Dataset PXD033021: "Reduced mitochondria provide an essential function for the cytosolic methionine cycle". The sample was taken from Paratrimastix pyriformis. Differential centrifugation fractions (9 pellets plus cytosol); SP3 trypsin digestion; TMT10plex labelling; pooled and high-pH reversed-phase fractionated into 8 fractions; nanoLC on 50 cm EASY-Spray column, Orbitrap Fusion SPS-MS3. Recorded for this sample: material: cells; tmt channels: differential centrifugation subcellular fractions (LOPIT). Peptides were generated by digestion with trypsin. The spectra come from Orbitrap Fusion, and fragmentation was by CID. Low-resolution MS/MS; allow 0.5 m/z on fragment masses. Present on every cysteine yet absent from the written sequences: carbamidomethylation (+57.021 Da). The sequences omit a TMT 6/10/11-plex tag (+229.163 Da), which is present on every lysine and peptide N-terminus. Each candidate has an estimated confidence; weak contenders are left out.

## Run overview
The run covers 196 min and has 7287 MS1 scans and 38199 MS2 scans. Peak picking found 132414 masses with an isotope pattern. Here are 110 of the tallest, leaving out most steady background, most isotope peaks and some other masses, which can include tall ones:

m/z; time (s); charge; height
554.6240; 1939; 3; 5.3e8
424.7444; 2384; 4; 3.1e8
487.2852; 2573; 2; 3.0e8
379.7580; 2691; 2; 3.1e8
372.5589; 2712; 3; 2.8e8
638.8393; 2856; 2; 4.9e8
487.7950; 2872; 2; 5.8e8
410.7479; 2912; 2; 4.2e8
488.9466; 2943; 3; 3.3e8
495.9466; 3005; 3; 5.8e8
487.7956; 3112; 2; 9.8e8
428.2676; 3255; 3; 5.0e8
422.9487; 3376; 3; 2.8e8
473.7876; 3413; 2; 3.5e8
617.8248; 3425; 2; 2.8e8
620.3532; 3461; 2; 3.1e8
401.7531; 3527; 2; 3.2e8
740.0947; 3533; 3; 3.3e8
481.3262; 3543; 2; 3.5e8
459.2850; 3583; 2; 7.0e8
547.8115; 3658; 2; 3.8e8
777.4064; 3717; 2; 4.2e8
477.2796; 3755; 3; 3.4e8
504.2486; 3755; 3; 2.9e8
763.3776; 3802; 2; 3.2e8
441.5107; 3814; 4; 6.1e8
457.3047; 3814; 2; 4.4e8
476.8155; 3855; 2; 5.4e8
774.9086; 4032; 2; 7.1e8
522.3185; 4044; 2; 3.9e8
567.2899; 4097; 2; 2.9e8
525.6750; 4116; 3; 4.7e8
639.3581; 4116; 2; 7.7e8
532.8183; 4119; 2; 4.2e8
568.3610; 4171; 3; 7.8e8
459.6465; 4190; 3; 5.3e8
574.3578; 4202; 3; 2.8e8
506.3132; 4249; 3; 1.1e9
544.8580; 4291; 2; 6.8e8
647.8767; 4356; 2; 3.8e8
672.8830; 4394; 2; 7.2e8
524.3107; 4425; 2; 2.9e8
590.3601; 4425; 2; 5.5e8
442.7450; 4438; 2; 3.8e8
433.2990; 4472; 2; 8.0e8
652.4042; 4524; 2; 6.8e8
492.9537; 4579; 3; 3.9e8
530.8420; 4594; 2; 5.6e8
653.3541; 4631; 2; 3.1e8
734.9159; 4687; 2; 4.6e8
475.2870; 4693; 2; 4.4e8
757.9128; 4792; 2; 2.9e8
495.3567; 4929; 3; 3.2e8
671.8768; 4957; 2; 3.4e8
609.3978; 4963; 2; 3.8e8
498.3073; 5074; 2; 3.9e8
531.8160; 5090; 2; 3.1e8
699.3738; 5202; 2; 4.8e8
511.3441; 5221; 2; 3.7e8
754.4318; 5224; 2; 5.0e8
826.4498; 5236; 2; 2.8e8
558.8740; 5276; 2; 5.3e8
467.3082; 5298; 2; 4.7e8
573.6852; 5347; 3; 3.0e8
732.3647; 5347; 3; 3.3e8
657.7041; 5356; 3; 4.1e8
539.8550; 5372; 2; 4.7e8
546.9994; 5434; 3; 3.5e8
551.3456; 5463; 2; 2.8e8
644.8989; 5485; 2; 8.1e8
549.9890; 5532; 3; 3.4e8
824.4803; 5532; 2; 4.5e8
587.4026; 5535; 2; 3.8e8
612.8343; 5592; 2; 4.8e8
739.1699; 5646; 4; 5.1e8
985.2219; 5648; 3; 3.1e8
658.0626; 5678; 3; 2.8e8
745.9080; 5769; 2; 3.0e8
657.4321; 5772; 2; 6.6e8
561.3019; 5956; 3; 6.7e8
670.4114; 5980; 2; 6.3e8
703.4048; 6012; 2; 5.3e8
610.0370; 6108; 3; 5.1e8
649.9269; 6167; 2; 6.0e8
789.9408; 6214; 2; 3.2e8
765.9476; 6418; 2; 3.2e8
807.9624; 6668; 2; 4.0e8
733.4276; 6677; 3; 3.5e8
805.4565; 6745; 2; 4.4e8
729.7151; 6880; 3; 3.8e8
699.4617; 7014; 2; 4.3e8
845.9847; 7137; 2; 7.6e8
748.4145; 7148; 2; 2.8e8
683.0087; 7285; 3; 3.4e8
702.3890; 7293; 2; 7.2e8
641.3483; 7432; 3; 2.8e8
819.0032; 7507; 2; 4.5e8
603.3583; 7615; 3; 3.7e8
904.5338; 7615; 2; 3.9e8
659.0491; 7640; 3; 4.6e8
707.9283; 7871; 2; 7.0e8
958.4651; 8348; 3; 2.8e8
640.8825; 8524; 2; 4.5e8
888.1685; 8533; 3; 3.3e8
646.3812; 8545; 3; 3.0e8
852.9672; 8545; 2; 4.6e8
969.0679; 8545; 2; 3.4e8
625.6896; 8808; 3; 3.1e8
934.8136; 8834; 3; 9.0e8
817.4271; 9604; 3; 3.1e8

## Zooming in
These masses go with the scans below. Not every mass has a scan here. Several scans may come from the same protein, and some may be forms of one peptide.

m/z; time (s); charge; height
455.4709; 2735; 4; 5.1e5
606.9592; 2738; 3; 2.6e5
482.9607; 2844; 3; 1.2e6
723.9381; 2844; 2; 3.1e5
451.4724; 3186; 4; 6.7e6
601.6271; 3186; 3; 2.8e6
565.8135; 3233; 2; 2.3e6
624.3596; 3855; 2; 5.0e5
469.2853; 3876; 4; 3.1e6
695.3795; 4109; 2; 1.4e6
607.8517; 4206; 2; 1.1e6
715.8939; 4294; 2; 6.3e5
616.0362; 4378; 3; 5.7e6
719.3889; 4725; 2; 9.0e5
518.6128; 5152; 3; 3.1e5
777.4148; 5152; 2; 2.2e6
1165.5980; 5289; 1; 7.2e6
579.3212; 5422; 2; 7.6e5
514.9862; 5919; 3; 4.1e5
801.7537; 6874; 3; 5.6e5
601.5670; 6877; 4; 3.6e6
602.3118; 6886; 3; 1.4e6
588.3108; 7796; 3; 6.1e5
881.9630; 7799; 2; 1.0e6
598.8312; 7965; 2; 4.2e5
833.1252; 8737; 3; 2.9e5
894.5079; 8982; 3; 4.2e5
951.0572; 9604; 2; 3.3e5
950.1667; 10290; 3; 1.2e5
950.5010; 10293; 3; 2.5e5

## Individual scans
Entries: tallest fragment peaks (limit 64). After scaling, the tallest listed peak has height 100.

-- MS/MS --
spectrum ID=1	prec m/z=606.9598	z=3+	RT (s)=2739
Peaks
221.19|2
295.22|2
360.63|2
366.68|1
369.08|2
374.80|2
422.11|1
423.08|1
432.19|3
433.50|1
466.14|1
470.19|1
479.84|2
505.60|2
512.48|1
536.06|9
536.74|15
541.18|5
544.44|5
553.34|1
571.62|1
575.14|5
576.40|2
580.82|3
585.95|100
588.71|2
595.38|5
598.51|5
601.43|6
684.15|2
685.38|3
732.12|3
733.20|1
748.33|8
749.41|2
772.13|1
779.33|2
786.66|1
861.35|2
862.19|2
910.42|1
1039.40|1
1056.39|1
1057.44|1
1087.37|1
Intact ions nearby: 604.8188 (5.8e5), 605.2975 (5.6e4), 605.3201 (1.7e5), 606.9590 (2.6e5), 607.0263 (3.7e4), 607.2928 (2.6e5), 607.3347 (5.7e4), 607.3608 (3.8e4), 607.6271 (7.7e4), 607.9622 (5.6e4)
Peaks accounted for:
432.19 y3
595.38 y4
861.35 y6
536.74 y8++
748.33 b4
374.80 b4++
479.84 b6++
544.44 b7++
685.38 b9-H2O++
749.41 b4 M+1
862.19 y6 M+1
Putative peptide: M[+15.9949]YAHPLEHYPCR 99%

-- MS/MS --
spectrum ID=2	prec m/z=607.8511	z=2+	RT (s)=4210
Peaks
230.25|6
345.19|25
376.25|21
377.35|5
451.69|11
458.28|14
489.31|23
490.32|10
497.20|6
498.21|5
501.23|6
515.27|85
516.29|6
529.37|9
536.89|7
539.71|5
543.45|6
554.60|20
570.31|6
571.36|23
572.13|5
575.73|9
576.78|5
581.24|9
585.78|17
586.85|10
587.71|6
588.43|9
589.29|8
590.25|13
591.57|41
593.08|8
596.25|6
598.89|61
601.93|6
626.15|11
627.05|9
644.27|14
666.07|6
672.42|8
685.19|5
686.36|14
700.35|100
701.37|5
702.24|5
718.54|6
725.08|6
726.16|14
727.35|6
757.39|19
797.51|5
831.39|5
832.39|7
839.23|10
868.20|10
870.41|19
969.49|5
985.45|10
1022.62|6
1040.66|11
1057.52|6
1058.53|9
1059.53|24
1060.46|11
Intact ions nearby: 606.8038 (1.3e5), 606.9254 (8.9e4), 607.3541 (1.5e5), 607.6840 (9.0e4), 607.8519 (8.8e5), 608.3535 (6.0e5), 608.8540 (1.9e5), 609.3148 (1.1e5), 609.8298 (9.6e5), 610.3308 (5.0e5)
Peaks accounted for:
515.27 y5
644.27 y6
757.39 y7
870.41 y8
345.19 b1
458.28 b2
571.36 b3
700.35 b4
797.51 b5
969.49 b7
1040.66 b8
497.20 y5-H2O
1022.62 b8-H2O
543.45 a3
672.42 a4
598.89 precursor-H2O++
516.29 y5 M+1
701.37 b4 M+1
Putative peptide: DLIEPATAR 99%

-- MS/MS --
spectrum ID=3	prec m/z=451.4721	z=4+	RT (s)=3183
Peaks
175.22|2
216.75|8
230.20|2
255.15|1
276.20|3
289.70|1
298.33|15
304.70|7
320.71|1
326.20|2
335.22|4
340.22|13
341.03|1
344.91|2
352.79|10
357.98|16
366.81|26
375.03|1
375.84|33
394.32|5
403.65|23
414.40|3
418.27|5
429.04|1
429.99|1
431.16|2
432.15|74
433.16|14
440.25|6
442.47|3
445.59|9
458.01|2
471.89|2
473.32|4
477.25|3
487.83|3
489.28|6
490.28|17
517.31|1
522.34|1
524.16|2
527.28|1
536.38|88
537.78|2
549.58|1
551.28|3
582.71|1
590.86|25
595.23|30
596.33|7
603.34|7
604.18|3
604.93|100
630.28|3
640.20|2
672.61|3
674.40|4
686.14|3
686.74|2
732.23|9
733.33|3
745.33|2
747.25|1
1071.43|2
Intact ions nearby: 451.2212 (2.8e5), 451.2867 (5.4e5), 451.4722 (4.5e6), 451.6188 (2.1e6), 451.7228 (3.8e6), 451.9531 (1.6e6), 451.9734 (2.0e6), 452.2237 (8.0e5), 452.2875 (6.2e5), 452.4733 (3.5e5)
Peaks accounted for:
335.22 y2
432.15 y3
216.75 y3++
732.23 y5
431.16 y6++
487.83 y7++
524.16 b2
471.89 b6++
490.28 b10+++
298.33 y4++ or b3++
366.81 b4++ or y5++
403.65 y9+++ or b8+++
536.38 y8++ or b7++
595.23 y4 or b3
604.93 b8++ or y9++
433.16 y3 M+1
733.33 y5 M+1
Putative peptide: MYAHPLEHYPCR 99%

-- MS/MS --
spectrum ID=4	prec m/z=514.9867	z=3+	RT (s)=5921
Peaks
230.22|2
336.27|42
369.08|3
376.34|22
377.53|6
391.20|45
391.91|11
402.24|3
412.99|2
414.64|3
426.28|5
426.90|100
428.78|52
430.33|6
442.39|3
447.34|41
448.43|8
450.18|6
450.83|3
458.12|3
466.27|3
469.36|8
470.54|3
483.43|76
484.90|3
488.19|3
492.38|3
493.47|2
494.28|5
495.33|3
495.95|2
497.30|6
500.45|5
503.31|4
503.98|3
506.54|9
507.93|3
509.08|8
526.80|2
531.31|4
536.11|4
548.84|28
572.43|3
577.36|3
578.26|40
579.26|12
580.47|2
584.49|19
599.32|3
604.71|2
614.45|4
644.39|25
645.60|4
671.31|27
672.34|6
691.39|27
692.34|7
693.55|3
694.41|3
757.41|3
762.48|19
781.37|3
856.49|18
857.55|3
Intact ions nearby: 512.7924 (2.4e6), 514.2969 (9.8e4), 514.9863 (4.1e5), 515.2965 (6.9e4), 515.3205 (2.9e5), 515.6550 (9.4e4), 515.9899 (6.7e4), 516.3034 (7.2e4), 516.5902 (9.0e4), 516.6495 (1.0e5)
Peaks accounted for:
376.34 y1
447.34 y2
578.26 y3
691.39 y4
762.48 y5
531.31 b3
644.39 b4
781.37 b5
391.20 b5++
426.90 b6++
483.43 b7++
548.84 b8++
584.49 b9++
503.31 a3
509.08 precursor-H2O+++
377.53 y1 M+1
448.43 y2 M+1
579.26 y3 M+1
692.34 y4 M+1
Putative peptide: STIIHALMAK 99%

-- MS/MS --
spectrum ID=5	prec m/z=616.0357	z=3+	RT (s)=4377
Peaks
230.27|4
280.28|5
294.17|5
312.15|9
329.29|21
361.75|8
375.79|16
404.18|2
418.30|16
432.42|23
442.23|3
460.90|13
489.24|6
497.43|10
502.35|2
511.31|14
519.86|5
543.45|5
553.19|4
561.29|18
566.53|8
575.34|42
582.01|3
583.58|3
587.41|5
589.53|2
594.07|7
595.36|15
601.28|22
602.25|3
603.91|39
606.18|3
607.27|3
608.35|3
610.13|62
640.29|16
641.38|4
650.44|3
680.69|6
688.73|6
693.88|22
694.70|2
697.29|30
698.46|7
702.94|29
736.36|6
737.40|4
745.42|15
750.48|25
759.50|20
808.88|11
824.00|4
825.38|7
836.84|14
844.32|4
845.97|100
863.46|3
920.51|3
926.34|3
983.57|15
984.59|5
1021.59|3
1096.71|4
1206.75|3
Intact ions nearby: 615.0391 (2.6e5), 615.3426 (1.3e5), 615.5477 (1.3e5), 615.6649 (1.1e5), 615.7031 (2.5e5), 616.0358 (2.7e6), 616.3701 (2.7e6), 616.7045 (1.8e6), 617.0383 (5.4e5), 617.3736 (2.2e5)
Peaks accounted for:
329.29 y3
442.23 y4
543.45 y5
640.29 y6
697.29 y7
825.38 y8
983.57 y10
1096.71 y11
587.41 b1
294.17 b1++
750.48 b2
375.79 b2++
863.46 b3
432.42 b3++
920.51 b4
460.90 b4++
1021.59 b5
511.31 b5++
575.34 b6++
1206.75 b7
603.91 b7++
702.94 b9++
759.50 b10++
836.84 b12++
566.53 b6-H2O++
693.88 b9-H2O++
595.36 b7-NH3++ or b7-H2O++
610.13 precursor-H2O+++
641.38 y6 M+1
698.46 y7 M+1
984.59 y10 M+1
Putative peptide: KYLGTQGPTIPGR 99%

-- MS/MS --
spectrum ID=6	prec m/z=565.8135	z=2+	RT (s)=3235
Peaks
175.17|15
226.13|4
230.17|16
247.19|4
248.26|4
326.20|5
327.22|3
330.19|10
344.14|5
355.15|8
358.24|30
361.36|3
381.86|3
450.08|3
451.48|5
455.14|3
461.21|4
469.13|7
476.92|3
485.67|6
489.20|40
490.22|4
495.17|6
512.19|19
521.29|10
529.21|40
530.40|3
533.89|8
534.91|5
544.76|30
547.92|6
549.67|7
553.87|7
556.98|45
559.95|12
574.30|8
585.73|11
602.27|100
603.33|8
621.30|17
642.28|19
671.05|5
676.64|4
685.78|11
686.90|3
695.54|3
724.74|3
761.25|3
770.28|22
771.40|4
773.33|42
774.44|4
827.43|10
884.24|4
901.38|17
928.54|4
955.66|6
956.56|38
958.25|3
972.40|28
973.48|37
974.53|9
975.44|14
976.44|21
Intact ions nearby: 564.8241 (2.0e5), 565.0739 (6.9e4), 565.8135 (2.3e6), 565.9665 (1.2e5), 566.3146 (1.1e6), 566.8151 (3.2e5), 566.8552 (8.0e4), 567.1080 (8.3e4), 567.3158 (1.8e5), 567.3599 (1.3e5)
Peaks accounted for:
175.17 y1
529.21 y5
642.28 y6
773.33 y7
358.24 b1
489.20 b2
602.27 b3
770.28 b5
827.43 b6
956.56 b7
344.14 y3-NH3
512.19 y5-NH3
330.19 a1
461.21 a2
574.30 a3
556.98 precursor-H2O++
490.22 b2 M+1
530.40 y5 M+1
603.33 b3 M+1
771.40 b5 M+1
774.44 y7 M+1
Putative peptide: QMIPAGER 98%

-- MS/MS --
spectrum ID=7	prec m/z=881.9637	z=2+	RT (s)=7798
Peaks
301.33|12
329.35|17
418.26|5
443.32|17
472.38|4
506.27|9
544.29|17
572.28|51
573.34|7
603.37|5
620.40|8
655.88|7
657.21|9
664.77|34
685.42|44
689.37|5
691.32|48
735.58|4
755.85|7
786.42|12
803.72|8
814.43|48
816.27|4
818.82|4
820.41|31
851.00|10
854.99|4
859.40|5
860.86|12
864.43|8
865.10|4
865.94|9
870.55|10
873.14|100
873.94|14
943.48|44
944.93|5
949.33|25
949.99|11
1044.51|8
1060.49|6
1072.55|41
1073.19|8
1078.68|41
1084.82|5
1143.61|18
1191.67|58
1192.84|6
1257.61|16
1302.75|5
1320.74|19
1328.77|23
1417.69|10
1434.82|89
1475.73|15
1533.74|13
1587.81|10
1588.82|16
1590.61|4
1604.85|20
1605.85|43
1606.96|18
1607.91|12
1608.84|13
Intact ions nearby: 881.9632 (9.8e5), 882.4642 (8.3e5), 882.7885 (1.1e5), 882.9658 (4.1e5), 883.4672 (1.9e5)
Peaks accounted for:
506.27 y4
620.40 y5
691.32 y6
820.41 y7
1078.68 y9
1191.67 y10
1320.74 y11
1434.82 y12
329.35 b1
443.32 b2
572.28 b3
685.42 b4
814.43 b5
943.48 b6
1072.55 b7
1143.61 b8
1257.61 b9
1328.77 b10
1475.73 b11
1588.82 b12
418.26 y3-NH3
603.37 y5-NH3
1060.49 y9-H2O
1302.75 y11-H2O
1417.69 y12-NH3
301.33 a1
544.29 a3
786.42 a5
1044.51 a7
873.14 precursor-H2O++
573.34 b3 M+1
1192.84 y10 M+1
Putative peptide: VNEIEEEANAFLR 99%

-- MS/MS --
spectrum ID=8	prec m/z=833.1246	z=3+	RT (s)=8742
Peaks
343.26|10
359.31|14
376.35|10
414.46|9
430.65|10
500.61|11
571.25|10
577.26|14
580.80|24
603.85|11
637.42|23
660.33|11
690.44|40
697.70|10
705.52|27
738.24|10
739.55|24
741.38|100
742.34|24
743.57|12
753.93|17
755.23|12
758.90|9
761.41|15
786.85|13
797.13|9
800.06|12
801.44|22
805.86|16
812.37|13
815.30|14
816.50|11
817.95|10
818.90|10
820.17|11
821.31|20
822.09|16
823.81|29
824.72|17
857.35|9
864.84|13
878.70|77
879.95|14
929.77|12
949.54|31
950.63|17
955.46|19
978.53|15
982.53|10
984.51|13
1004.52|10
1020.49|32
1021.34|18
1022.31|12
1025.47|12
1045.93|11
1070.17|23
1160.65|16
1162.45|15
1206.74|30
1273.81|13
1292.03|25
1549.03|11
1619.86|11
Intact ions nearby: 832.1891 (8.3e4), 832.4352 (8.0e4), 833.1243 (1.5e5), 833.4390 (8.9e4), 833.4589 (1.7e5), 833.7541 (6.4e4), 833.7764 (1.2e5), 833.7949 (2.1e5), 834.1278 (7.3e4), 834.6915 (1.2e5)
Peaks accounted for:
359.31 y3
741.38 y7
949.54 y9
1020.49 y10
1206.74 y11
603.85 y11++
660.33 y12++
577.26 b3
690.44 b4
978.53 b6
739.55 b10++
1549.03 b11
1619.86 b12
1070.17 b17++
1162.45 b19++
1160.65 b8-H2O
1273.81 b9-H2O
801.44 b5-NH3 or b12-H2O++
878.70 y8 or b13++
742.34 y7 M+1
950.63 y9 M+1
1021.34 y10 M+1
Putative peptide: AYLIQCISLWAAHPAVDAIR 99%

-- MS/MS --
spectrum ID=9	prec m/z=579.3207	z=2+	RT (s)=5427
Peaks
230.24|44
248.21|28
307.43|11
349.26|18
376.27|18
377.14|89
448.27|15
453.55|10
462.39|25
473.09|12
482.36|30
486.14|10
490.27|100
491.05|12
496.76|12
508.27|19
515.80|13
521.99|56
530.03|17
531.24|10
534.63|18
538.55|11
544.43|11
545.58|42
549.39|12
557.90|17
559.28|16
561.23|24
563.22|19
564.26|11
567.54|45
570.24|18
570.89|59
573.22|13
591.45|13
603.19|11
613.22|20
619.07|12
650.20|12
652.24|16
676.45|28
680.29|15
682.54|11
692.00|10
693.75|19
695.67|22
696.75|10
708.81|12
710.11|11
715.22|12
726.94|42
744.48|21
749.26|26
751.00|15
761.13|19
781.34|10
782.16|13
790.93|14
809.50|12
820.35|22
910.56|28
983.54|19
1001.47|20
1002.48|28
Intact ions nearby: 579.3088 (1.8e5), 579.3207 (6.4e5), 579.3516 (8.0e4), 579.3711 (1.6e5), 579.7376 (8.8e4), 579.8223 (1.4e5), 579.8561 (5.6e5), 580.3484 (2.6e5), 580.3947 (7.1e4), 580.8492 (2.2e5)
Peaks accounted for:
508.27 y4
710.11 y6
781.34 y7
377.14 b1
448.27 b2
650.20 b4
749.26 b5
820.35 b6
983.54 b7
561.23 b3-H2O
349.26 a1
570.24 precursor-H2O++
Putative peptide: FAMAVAYR 95%

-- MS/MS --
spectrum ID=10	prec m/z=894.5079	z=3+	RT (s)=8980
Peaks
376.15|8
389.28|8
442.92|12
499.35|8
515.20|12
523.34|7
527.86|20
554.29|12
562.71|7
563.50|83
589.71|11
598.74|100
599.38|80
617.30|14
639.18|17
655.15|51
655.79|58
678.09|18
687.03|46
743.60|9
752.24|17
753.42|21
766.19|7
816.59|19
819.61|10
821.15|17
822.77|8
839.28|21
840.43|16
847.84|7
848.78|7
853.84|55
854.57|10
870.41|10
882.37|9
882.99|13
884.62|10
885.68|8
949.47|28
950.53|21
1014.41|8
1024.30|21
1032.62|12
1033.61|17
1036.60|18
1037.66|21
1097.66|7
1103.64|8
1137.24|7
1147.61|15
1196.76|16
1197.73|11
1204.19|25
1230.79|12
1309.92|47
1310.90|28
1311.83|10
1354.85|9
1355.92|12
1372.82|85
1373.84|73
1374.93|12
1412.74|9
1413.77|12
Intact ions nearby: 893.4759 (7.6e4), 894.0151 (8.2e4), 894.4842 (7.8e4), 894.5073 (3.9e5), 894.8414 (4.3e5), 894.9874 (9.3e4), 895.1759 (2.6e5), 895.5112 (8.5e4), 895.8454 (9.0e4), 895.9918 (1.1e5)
Peaks accounted for:
389.28 y3
617.30 y5
1032.62 y9
1103.64 y10
1372.82 y13
687.03 y13++
743.60 y14++
515.20 b3
884.62 b8
499.35 b9++
563.50 b11++
1196.76 b12
1309.92 b13
655.79 b13++
882.99 b18++
1147.61 b23++
678.09 y13-H2O++
1036.60 b10-H2O
816.59 b17-H2O++
1024.30 b21-H2O++
1097.66 a11
1197.73 b12 M+1
1310.90 b13 M+1
1373.84 y13 M+1
Putative peptide: LTASGPGALGAAIPATANSTIDLLTR 90%

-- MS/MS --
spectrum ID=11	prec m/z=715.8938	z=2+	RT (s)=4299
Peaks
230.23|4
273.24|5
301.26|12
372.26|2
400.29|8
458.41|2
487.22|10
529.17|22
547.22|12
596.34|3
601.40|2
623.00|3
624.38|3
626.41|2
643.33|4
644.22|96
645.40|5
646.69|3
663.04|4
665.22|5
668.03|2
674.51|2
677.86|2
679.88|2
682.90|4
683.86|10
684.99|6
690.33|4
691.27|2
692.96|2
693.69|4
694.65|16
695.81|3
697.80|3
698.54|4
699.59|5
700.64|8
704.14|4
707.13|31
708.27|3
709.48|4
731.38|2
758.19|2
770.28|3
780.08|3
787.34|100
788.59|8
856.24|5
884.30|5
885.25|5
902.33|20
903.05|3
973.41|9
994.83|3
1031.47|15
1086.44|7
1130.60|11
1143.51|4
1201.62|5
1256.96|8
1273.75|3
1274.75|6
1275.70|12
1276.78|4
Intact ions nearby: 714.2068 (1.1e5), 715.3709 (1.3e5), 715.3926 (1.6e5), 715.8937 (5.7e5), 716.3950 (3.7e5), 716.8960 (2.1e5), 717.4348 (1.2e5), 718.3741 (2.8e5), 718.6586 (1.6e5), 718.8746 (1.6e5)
Peaks accounted for:
458.41 y4
643.33 y6
787.34 y8
1031.47 y10
1130.60 y11
301.26 b1
400.29 b2
644.22 b4
731.38 b5
973.41 b8
1086.44 b9
1143.51 b10
273.24 a1
372.26 a2
529.17 b3 or y5
902.33 y9 or b7
707.13 precursor-H2O++
645.40 b4 M+1
Putative peptide: AVEN[+0.9840]SGNAIGIR 99%

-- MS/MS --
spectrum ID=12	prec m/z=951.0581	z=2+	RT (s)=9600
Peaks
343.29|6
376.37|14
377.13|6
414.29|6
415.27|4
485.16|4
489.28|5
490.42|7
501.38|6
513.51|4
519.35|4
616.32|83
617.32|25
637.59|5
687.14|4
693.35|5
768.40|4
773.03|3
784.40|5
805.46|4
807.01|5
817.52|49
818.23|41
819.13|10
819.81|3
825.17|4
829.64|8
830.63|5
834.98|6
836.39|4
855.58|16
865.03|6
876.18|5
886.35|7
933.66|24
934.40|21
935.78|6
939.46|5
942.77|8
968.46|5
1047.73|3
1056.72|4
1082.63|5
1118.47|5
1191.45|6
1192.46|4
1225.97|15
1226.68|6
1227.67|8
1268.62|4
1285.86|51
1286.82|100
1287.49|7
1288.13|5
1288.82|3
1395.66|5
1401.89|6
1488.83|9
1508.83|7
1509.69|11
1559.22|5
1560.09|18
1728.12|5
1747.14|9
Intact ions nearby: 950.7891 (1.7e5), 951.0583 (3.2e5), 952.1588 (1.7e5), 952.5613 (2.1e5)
Peaks accounted for:
805.46 y7
933.66 y9
1285.86 y13
343.29 b1
414.29 b2
501.38 b3
616.32 b4
784.40 b6
855.58 b7
1401.89 a13
617.32 b4 M+1
Putative peptide: LASDPAALGAYLGLLAR 98%

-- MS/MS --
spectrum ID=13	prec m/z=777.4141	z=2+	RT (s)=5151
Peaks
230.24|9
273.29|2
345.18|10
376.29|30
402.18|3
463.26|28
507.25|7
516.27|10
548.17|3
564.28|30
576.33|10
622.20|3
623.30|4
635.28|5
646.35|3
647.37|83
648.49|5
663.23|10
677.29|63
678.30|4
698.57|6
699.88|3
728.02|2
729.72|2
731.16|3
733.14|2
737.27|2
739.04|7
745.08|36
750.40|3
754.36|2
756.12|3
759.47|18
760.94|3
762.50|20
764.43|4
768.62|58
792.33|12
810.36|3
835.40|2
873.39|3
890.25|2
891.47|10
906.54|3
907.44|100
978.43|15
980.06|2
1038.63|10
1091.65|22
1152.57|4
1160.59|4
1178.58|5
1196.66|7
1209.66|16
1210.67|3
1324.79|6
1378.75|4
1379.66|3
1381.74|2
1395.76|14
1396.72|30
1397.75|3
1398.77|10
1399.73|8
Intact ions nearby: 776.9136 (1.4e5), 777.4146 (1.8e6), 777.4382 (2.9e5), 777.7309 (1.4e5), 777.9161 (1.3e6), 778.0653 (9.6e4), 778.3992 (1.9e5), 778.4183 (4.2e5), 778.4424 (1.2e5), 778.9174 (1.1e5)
Peaks accounted for:
376.29 y1
463.26 y2
576.33 y3
647.37 y4
762.50 y5
891.47 y6
1038.63 y7
1152.57 y8
1209.66 y9
345.18 b1
402.18 b2
516.27 b3
663.23 b4
792.33 b5
907.44 b6
978.43 b7
1091.65 b8
1178.58 b9
873.39 y6-H2O
646.35 b4-NH3
1160.59 b9-H2O
635.28 a4
764.43 a5
768.62 precursor-H2O++
648.49 y4 M+1
1210.67 y9 M+1
Putative peptide: DGNFEDAISK 99%

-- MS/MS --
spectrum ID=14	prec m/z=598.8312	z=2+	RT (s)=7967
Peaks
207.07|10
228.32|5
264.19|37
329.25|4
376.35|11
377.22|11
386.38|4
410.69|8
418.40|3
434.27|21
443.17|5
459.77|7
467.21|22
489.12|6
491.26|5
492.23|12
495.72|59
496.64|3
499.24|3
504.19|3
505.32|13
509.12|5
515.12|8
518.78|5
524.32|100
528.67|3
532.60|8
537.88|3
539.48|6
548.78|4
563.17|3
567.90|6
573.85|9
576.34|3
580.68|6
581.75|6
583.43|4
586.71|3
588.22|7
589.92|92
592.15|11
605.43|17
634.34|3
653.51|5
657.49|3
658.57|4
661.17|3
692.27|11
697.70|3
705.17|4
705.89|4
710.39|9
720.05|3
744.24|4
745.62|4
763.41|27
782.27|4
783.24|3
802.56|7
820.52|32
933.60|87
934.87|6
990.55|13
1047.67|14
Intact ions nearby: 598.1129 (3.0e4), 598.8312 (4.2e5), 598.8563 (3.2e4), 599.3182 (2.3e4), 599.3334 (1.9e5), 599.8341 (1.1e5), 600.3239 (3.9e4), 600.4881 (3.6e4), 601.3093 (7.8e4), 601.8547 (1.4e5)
Peaks accounted for:
207.07 y2
264.19 y3
377.22 y4
434.27 y5
505.32 y6
592.15 y7
329.25 b1
492.23 b2
605.43 b3
692.27 b4
763.41 b5
820.52 b6
933.60 b7
990.55 b8
1047.67 b9
802.56 b6-H2O
589.92 precursor-H2O++
Putative peptide: VYLSAGLGGM 99%

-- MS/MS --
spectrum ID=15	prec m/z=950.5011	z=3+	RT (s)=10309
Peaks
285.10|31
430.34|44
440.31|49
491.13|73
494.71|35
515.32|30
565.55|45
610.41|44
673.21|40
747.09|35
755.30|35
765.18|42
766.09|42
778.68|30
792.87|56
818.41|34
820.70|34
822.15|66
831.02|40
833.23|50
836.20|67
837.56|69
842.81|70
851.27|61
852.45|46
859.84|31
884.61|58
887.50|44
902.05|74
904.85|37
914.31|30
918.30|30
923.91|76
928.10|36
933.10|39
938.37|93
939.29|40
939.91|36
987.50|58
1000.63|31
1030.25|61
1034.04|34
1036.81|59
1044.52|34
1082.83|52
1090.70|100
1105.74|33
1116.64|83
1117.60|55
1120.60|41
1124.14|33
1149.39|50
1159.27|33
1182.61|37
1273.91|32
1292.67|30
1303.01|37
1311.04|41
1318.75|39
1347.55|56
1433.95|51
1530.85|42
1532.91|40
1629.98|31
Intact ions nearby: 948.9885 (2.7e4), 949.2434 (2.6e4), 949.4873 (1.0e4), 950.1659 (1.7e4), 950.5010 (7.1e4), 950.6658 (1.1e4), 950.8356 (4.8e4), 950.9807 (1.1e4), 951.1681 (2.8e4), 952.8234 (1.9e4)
Peaks accounted for:
987.50 y8
1116.64 y9
1530.85 y12
766.09 y12++
1629.98 y13
430.34 b2
1120.60 b9
1318.75 b11
1433.95 b12
1117.60 y9 M+1
Putative peptide: SLSVGYLGNVVDLWEHYAQLAER with an M+1 precursor 80%

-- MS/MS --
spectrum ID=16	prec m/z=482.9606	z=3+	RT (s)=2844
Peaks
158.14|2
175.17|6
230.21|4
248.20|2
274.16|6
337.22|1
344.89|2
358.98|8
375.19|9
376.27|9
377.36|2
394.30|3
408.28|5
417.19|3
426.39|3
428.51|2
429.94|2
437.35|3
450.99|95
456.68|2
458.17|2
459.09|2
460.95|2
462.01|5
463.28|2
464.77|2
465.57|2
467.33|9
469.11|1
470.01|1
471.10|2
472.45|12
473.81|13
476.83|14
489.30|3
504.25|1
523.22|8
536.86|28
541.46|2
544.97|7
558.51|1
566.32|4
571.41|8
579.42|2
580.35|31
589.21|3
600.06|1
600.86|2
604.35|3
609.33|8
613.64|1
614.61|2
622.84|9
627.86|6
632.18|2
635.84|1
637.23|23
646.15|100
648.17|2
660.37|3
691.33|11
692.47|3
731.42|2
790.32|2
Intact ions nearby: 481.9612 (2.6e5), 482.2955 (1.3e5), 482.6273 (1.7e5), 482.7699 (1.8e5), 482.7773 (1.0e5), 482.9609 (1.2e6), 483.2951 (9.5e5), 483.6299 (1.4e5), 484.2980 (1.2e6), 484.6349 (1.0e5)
Peaks accounted for:
175.17 y1
375.19 y3
632.18 y5
544.97 y7++
408.28 b3++
472.45 b4++
536.86 b5++
580.35 b6++
637.23 b7++
158.14 y1-NH3
571.41 b6-H2O++
Putative peptide: EKVQESLR 99%

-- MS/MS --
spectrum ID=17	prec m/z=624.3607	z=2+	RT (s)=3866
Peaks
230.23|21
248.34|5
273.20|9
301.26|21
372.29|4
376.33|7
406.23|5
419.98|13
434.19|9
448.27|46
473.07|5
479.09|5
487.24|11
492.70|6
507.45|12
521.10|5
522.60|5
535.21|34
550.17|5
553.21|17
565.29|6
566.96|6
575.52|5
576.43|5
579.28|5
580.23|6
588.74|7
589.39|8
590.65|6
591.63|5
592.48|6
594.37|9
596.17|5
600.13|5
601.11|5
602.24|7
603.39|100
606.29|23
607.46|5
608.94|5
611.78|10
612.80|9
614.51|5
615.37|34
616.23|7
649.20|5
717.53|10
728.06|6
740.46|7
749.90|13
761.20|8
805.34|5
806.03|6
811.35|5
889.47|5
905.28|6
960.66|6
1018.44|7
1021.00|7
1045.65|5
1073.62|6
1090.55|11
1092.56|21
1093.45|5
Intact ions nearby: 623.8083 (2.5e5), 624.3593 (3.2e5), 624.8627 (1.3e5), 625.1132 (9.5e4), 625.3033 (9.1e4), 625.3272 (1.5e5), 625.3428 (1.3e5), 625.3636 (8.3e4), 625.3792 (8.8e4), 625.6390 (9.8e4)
Peaks accounted for:
487.24 y4
717.53 y6
905.28 y8
889.47 b6
960.66 b7
1073.62 b8
615.37 precursor-H2O++
Putative peptide: LSTTEQALR 85%

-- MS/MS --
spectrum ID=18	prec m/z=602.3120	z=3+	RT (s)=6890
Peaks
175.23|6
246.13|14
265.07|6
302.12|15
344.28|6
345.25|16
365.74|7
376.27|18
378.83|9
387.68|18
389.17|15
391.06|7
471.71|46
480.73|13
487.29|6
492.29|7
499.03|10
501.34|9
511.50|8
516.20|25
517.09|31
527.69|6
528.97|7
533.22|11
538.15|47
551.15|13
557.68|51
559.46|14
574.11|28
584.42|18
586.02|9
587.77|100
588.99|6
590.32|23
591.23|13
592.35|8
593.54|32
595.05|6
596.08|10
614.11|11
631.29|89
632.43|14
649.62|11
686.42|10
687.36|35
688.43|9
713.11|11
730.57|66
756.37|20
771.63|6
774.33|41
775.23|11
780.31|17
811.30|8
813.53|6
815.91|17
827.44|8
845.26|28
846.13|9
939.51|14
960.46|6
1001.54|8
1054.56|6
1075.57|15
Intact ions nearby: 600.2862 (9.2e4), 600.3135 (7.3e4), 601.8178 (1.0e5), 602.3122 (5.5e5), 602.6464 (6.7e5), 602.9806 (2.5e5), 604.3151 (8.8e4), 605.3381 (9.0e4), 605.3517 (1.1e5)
Peaks accounted for:
175.23 y1
246.13 y2
345.25 y3
517.09 y5
631.29 y6
365.74 y7++
845.26 y8
516.20 y9++
574.11 b4
687.36 b5
774.33 b6
960.46 b7
480.73 b7++
1075.57 b8
538.15 b8++
587.77 b9++
780.31 b13++
815.91 b14++
827.44 y8-H2O
756.37 b6-H2O
471.71 b7-H2O++
771.63 b13-H2O++
730.57 y7 or b12++
632.43 y6 M+1
688.43 b5 M+1
775.23 b6 M+1
846.13 y8 M+1
Putative peptide: AAAMLSWDVNN[+0.9840]GVAR 75% or AAAMLSWDVN[+0.9840]NGVAR 15%
The fragments leave the site open.

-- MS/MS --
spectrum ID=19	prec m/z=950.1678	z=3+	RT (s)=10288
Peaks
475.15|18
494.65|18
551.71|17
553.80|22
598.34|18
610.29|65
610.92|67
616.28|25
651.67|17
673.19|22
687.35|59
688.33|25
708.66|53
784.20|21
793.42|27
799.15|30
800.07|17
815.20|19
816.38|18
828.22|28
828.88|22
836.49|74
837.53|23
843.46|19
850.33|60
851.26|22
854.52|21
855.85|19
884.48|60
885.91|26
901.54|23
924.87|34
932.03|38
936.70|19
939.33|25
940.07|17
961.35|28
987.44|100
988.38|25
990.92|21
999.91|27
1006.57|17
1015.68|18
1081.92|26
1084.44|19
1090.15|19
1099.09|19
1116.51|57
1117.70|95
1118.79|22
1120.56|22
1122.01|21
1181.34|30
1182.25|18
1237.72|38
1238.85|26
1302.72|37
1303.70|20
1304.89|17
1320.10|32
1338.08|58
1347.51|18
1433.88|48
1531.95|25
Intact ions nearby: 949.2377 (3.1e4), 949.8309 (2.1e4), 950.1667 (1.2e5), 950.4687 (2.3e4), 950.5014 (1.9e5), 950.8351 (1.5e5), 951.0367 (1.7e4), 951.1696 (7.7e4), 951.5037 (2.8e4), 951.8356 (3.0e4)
Peaks accounted for:
616.28 y5
687.35 y6
850.33 y7
987.44 y8
1116.51 y9
1302.72 y10
836.49 b6
1006.57 b8
1120.56 b9
1433.88 b12
999.91 b16++
1181.34 b19++
1237.72 b20++
1338.08 b22++
598.34 b4-H2O or y5-H2O
708.66 y11++ or b12-H2O++
688.33 y6 M+1
837.53 b6 M+1
851.26 y7 M+1
988.38 y8 M+1
1303.70 y10 M+1
Putative peptide: SLSVGYLGNVVDLWEHYAQLAER 99%

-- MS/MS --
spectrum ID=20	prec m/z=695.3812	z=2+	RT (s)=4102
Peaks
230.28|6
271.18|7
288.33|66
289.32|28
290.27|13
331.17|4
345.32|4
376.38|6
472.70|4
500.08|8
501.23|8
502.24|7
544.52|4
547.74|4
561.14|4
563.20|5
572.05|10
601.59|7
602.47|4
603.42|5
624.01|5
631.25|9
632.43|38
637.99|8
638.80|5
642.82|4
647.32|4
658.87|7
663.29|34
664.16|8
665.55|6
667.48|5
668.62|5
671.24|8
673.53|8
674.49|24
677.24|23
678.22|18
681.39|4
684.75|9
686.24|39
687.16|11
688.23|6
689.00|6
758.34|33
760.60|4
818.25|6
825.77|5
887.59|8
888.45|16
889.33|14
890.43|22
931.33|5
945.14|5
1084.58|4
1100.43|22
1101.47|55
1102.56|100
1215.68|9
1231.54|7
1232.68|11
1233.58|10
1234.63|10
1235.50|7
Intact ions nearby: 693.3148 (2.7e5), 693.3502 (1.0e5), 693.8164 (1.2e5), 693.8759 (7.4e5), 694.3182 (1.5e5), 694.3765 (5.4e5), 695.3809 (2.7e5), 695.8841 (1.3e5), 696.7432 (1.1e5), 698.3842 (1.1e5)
Peaks accounted for:
288.33 y2
632.43 y6
331.17 b1
758.34 b5
1102.56 b9
1215.68 b10
271.18 y2-NH3
1084.58 b9-H2O
544.52 a3
888.45 a7
686.24 precursor-H2O++
Putative peptide: TQLADASGELR 99%

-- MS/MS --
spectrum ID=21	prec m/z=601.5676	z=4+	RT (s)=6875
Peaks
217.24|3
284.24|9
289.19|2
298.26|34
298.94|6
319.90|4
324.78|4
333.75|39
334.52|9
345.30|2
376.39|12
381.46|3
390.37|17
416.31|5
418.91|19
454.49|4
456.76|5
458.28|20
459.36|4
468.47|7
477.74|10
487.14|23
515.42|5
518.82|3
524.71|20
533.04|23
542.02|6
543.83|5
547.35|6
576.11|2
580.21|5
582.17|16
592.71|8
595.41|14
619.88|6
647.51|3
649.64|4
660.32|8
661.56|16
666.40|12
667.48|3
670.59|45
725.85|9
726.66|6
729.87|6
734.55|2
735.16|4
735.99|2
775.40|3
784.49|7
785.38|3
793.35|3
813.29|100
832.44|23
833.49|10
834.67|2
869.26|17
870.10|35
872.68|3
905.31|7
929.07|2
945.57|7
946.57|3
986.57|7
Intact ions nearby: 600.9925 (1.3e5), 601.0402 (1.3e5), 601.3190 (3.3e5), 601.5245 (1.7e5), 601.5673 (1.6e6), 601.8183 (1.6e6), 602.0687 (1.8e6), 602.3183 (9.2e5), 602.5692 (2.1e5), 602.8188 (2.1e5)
Peaks accounted for:
345.30 y3
416.31 y4
547.35 y5
660.32 y6
775.40 y7
832.44 y8
945.57 y9
670.59 y12++
784.49 y14++
813.29 y15++
869.26 y16++
458.28 b2
595.41 b3
298.26 b3++
666.40 b4
333.75 b4++
390.37 b5++
418.91 b6++
729.87 b11++
487.14 b11+++
524.71 b12+++
582.17 b14+++
929.07 b15++
725.85 y13-H2O++
533.04 b8++ or y10-H2O++
661.56 b10++ or y12-H2O++
459.36 b2 M+1
667.48 b4 M+1
833.49 y8 M+1
946.57 y9 M+1
Putative peptide: LDHAIGVEPCHLGDLMAGIR 99%

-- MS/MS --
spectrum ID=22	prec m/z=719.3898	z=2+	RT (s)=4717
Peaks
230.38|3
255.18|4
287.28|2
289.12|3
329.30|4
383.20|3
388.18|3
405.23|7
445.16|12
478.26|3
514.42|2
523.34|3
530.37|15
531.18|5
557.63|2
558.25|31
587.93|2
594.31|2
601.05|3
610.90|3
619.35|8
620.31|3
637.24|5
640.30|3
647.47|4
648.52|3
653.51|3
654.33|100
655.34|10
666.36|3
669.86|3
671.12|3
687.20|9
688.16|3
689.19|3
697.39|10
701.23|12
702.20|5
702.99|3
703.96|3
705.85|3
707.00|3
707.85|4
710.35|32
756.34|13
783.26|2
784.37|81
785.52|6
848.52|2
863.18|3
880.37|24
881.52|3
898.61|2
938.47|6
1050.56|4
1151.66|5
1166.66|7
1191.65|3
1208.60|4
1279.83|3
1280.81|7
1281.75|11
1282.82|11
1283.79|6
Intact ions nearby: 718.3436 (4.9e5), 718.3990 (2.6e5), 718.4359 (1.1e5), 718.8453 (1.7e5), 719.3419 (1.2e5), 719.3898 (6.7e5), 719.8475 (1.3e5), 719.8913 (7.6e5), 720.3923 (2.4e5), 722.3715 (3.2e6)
Peaks accounted for:
654.33 y6
783.26 y7
880.37 y8
1050.56 y10
1151.66 y11
287.28 b1
388.18 b2
445.16 b3
558.25 b4
655.34 b5
784.37 b6
938.47 b8
1166.66 b10
255.18 y2-NH3
530.37 a4
756.34 a6
710.35 precursor-H2O++
785.52 b6 M+1
Putative peptide: GTGLPEPGPMPR 99%

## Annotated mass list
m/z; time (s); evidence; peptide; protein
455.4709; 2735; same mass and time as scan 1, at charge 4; M[+15.9949]YAHPLEHYPCR; urocanate hydratase (A0ABQ8UQS3)
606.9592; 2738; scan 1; M[+15.9949]YAHPLEHYPCR; urocanate hydratase (A0ABQ8UQS3)
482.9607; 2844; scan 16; EKVQESLR; urocanate hydratase (A0ABQ8UQS3)
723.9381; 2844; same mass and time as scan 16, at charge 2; EKVQESLR; urocanate hydratase (A0ABQ8UQS3)
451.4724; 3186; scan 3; MYAHPLEHYPCR; urocanate hydratase (A0ABQ8UQS3)
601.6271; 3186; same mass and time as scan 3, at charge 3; MYAHPLEHYPCR; urocanate hydratase (A0ABQ8UQS3)
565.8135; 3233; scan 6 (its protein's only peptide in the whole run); QMIPAGER; Uncharacterized protein (A0ABQ8UD02) (rests on one peptide)
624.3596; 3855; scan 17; LSTTEQALR; FkbM family methyltransferase (A0ABQ8UPR8)
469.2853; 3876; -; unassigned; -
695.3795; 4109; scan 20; TQLADASGELR; FkbM family methyltransferase (A0ABQ8UPR8)
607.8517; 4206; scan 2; DLIEPATAR; Proteasome-associated protein ECM29 (A0ABQ8UJV9)
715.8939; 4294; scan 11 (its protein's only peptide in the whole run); AVEN[+0.9840]SGNAIGIR; Proteasome subunit alpha type-3 (A0ABQ8U9T7) (rests on one peptide)
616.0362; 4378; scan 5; KYLGTQGPTIPGR; urocanate hydratase (A0ABQ8UQS3)
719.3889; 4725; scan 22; GTGLPEPGPMPR; Glycosyl hydrolase family 13 catalytic domain-containing protein (A0ABQ8UEV0)
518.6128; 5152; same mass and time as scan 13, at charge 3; DGNFEDAISK; Tetratricopeptide repeat protein (A0ABQ8UJU3)
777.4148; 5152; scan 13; DGNFEDAISK; Tetratricopeptide repeat protein (A0ABQ8UJU3)
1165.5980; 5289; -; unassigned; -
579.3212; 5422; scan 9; FAMAVAYR; Glycosyl hydrolase family 13 catalytic domain-containing protein (A0ABQ8UEV0)
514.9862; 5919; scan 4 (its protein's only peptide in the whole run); STIIHALMAK; guanylate kinase (A0ABQ8USY2) (rests on one peptide)
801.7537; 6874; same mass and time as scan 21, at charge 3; LDHAIGVEPCHLGDLMAGIR; Glycosyl hydrolase family 13 catalytic domain-containing protein (A0ABQ8UEV0)
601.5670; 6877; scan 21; LDHAIGVEPCHLGDLMAGIR; Glycosyl hydrolase family 13 catalytic domain-containing protein (A0ABQ8UEV0)
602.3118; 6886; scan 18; AAAMLSWDVNN[+0.9840]GVAR (site uncertain); urocanate hydratase (A0ABQ8UQS3)
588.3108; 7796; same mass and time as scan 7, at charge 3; VNEIEEEANAFLR; Tetratricopeptide repeat protein (A0ABQ8UJU3)
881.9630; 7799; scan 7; VNEIEEEANAFLR; Tetratricopeptide repeat protein (A0ABQ8UJU3)
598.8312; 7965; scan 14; VYLSAGLGGM; urocanate hydratase (A0ABQ8UQS3)
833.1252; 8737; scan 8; AYLIQCISLWAAHPAVDAIR; Glycosyl hydrolase family 13 catalytic domain-containing protein (A0ABQ8UEV0)
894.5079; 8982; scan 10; LTASGPGALGAAIPATANSTIDLLTR; Proteasome-associated protein ECM29 (A0ABQ8UJV9)
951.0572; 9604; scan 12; LASDPAALGAYLGLLAR; Proteasome-associated protein ECM29 (A0ABQ8UJV9)
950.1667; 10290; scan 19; SLSVGYLGNVVDLWEHYAQLAER; urocanate hydratase (A0ABQ8UQS3)
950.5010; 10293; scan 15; SLSVGYLGNVVDLWEHYAQLAER with an M+1 precursor (uncertain); urocanate hydratase (A0ABQ8UQS3), if the peptide is right

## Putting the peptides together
- Scans 1, 3, 5, 14, 16, 18 and 19: 6 peptides of urocanate hydratase (PAPYR_5116, A0ABQ8UQS3). These scans cover residues 91-102, 229-251, 308-330, 375-382 and 624-638 of its 679 residues. Scan 15 may belong here too.
- Scans 2, 10 and 12: 3 peptides of Proteasome-associated protein ECM29 (PAPYR_4887, A0ABQ8UJV9). These scans cover residues 689-705, 1317-1342 and 1751-1759 of its 2239 residues.
- Scans 7 and 13: 2 peptides of Tetratricopeptide repeat protein (PAPYR_4549, A0ABQ8UJU3). These scans cover residues 39-61 of its 322 residues.
- Scans 8, 9, 21 and 22: 4 peptides of Glycosyl hydrolase family 13 catalytic domain-containing protein (PAPYR_8354, A0ABQ8UEV0). These scans cover residues 232-271, 388-399 and 416-423 of its 596 residues.
- Scans 17 and 20: 2 peptides of FkbM family methyltransferase (PAPYR_2635, A0ABQ8UPR8). These scans cover residues 271-290 of its 1391 residues.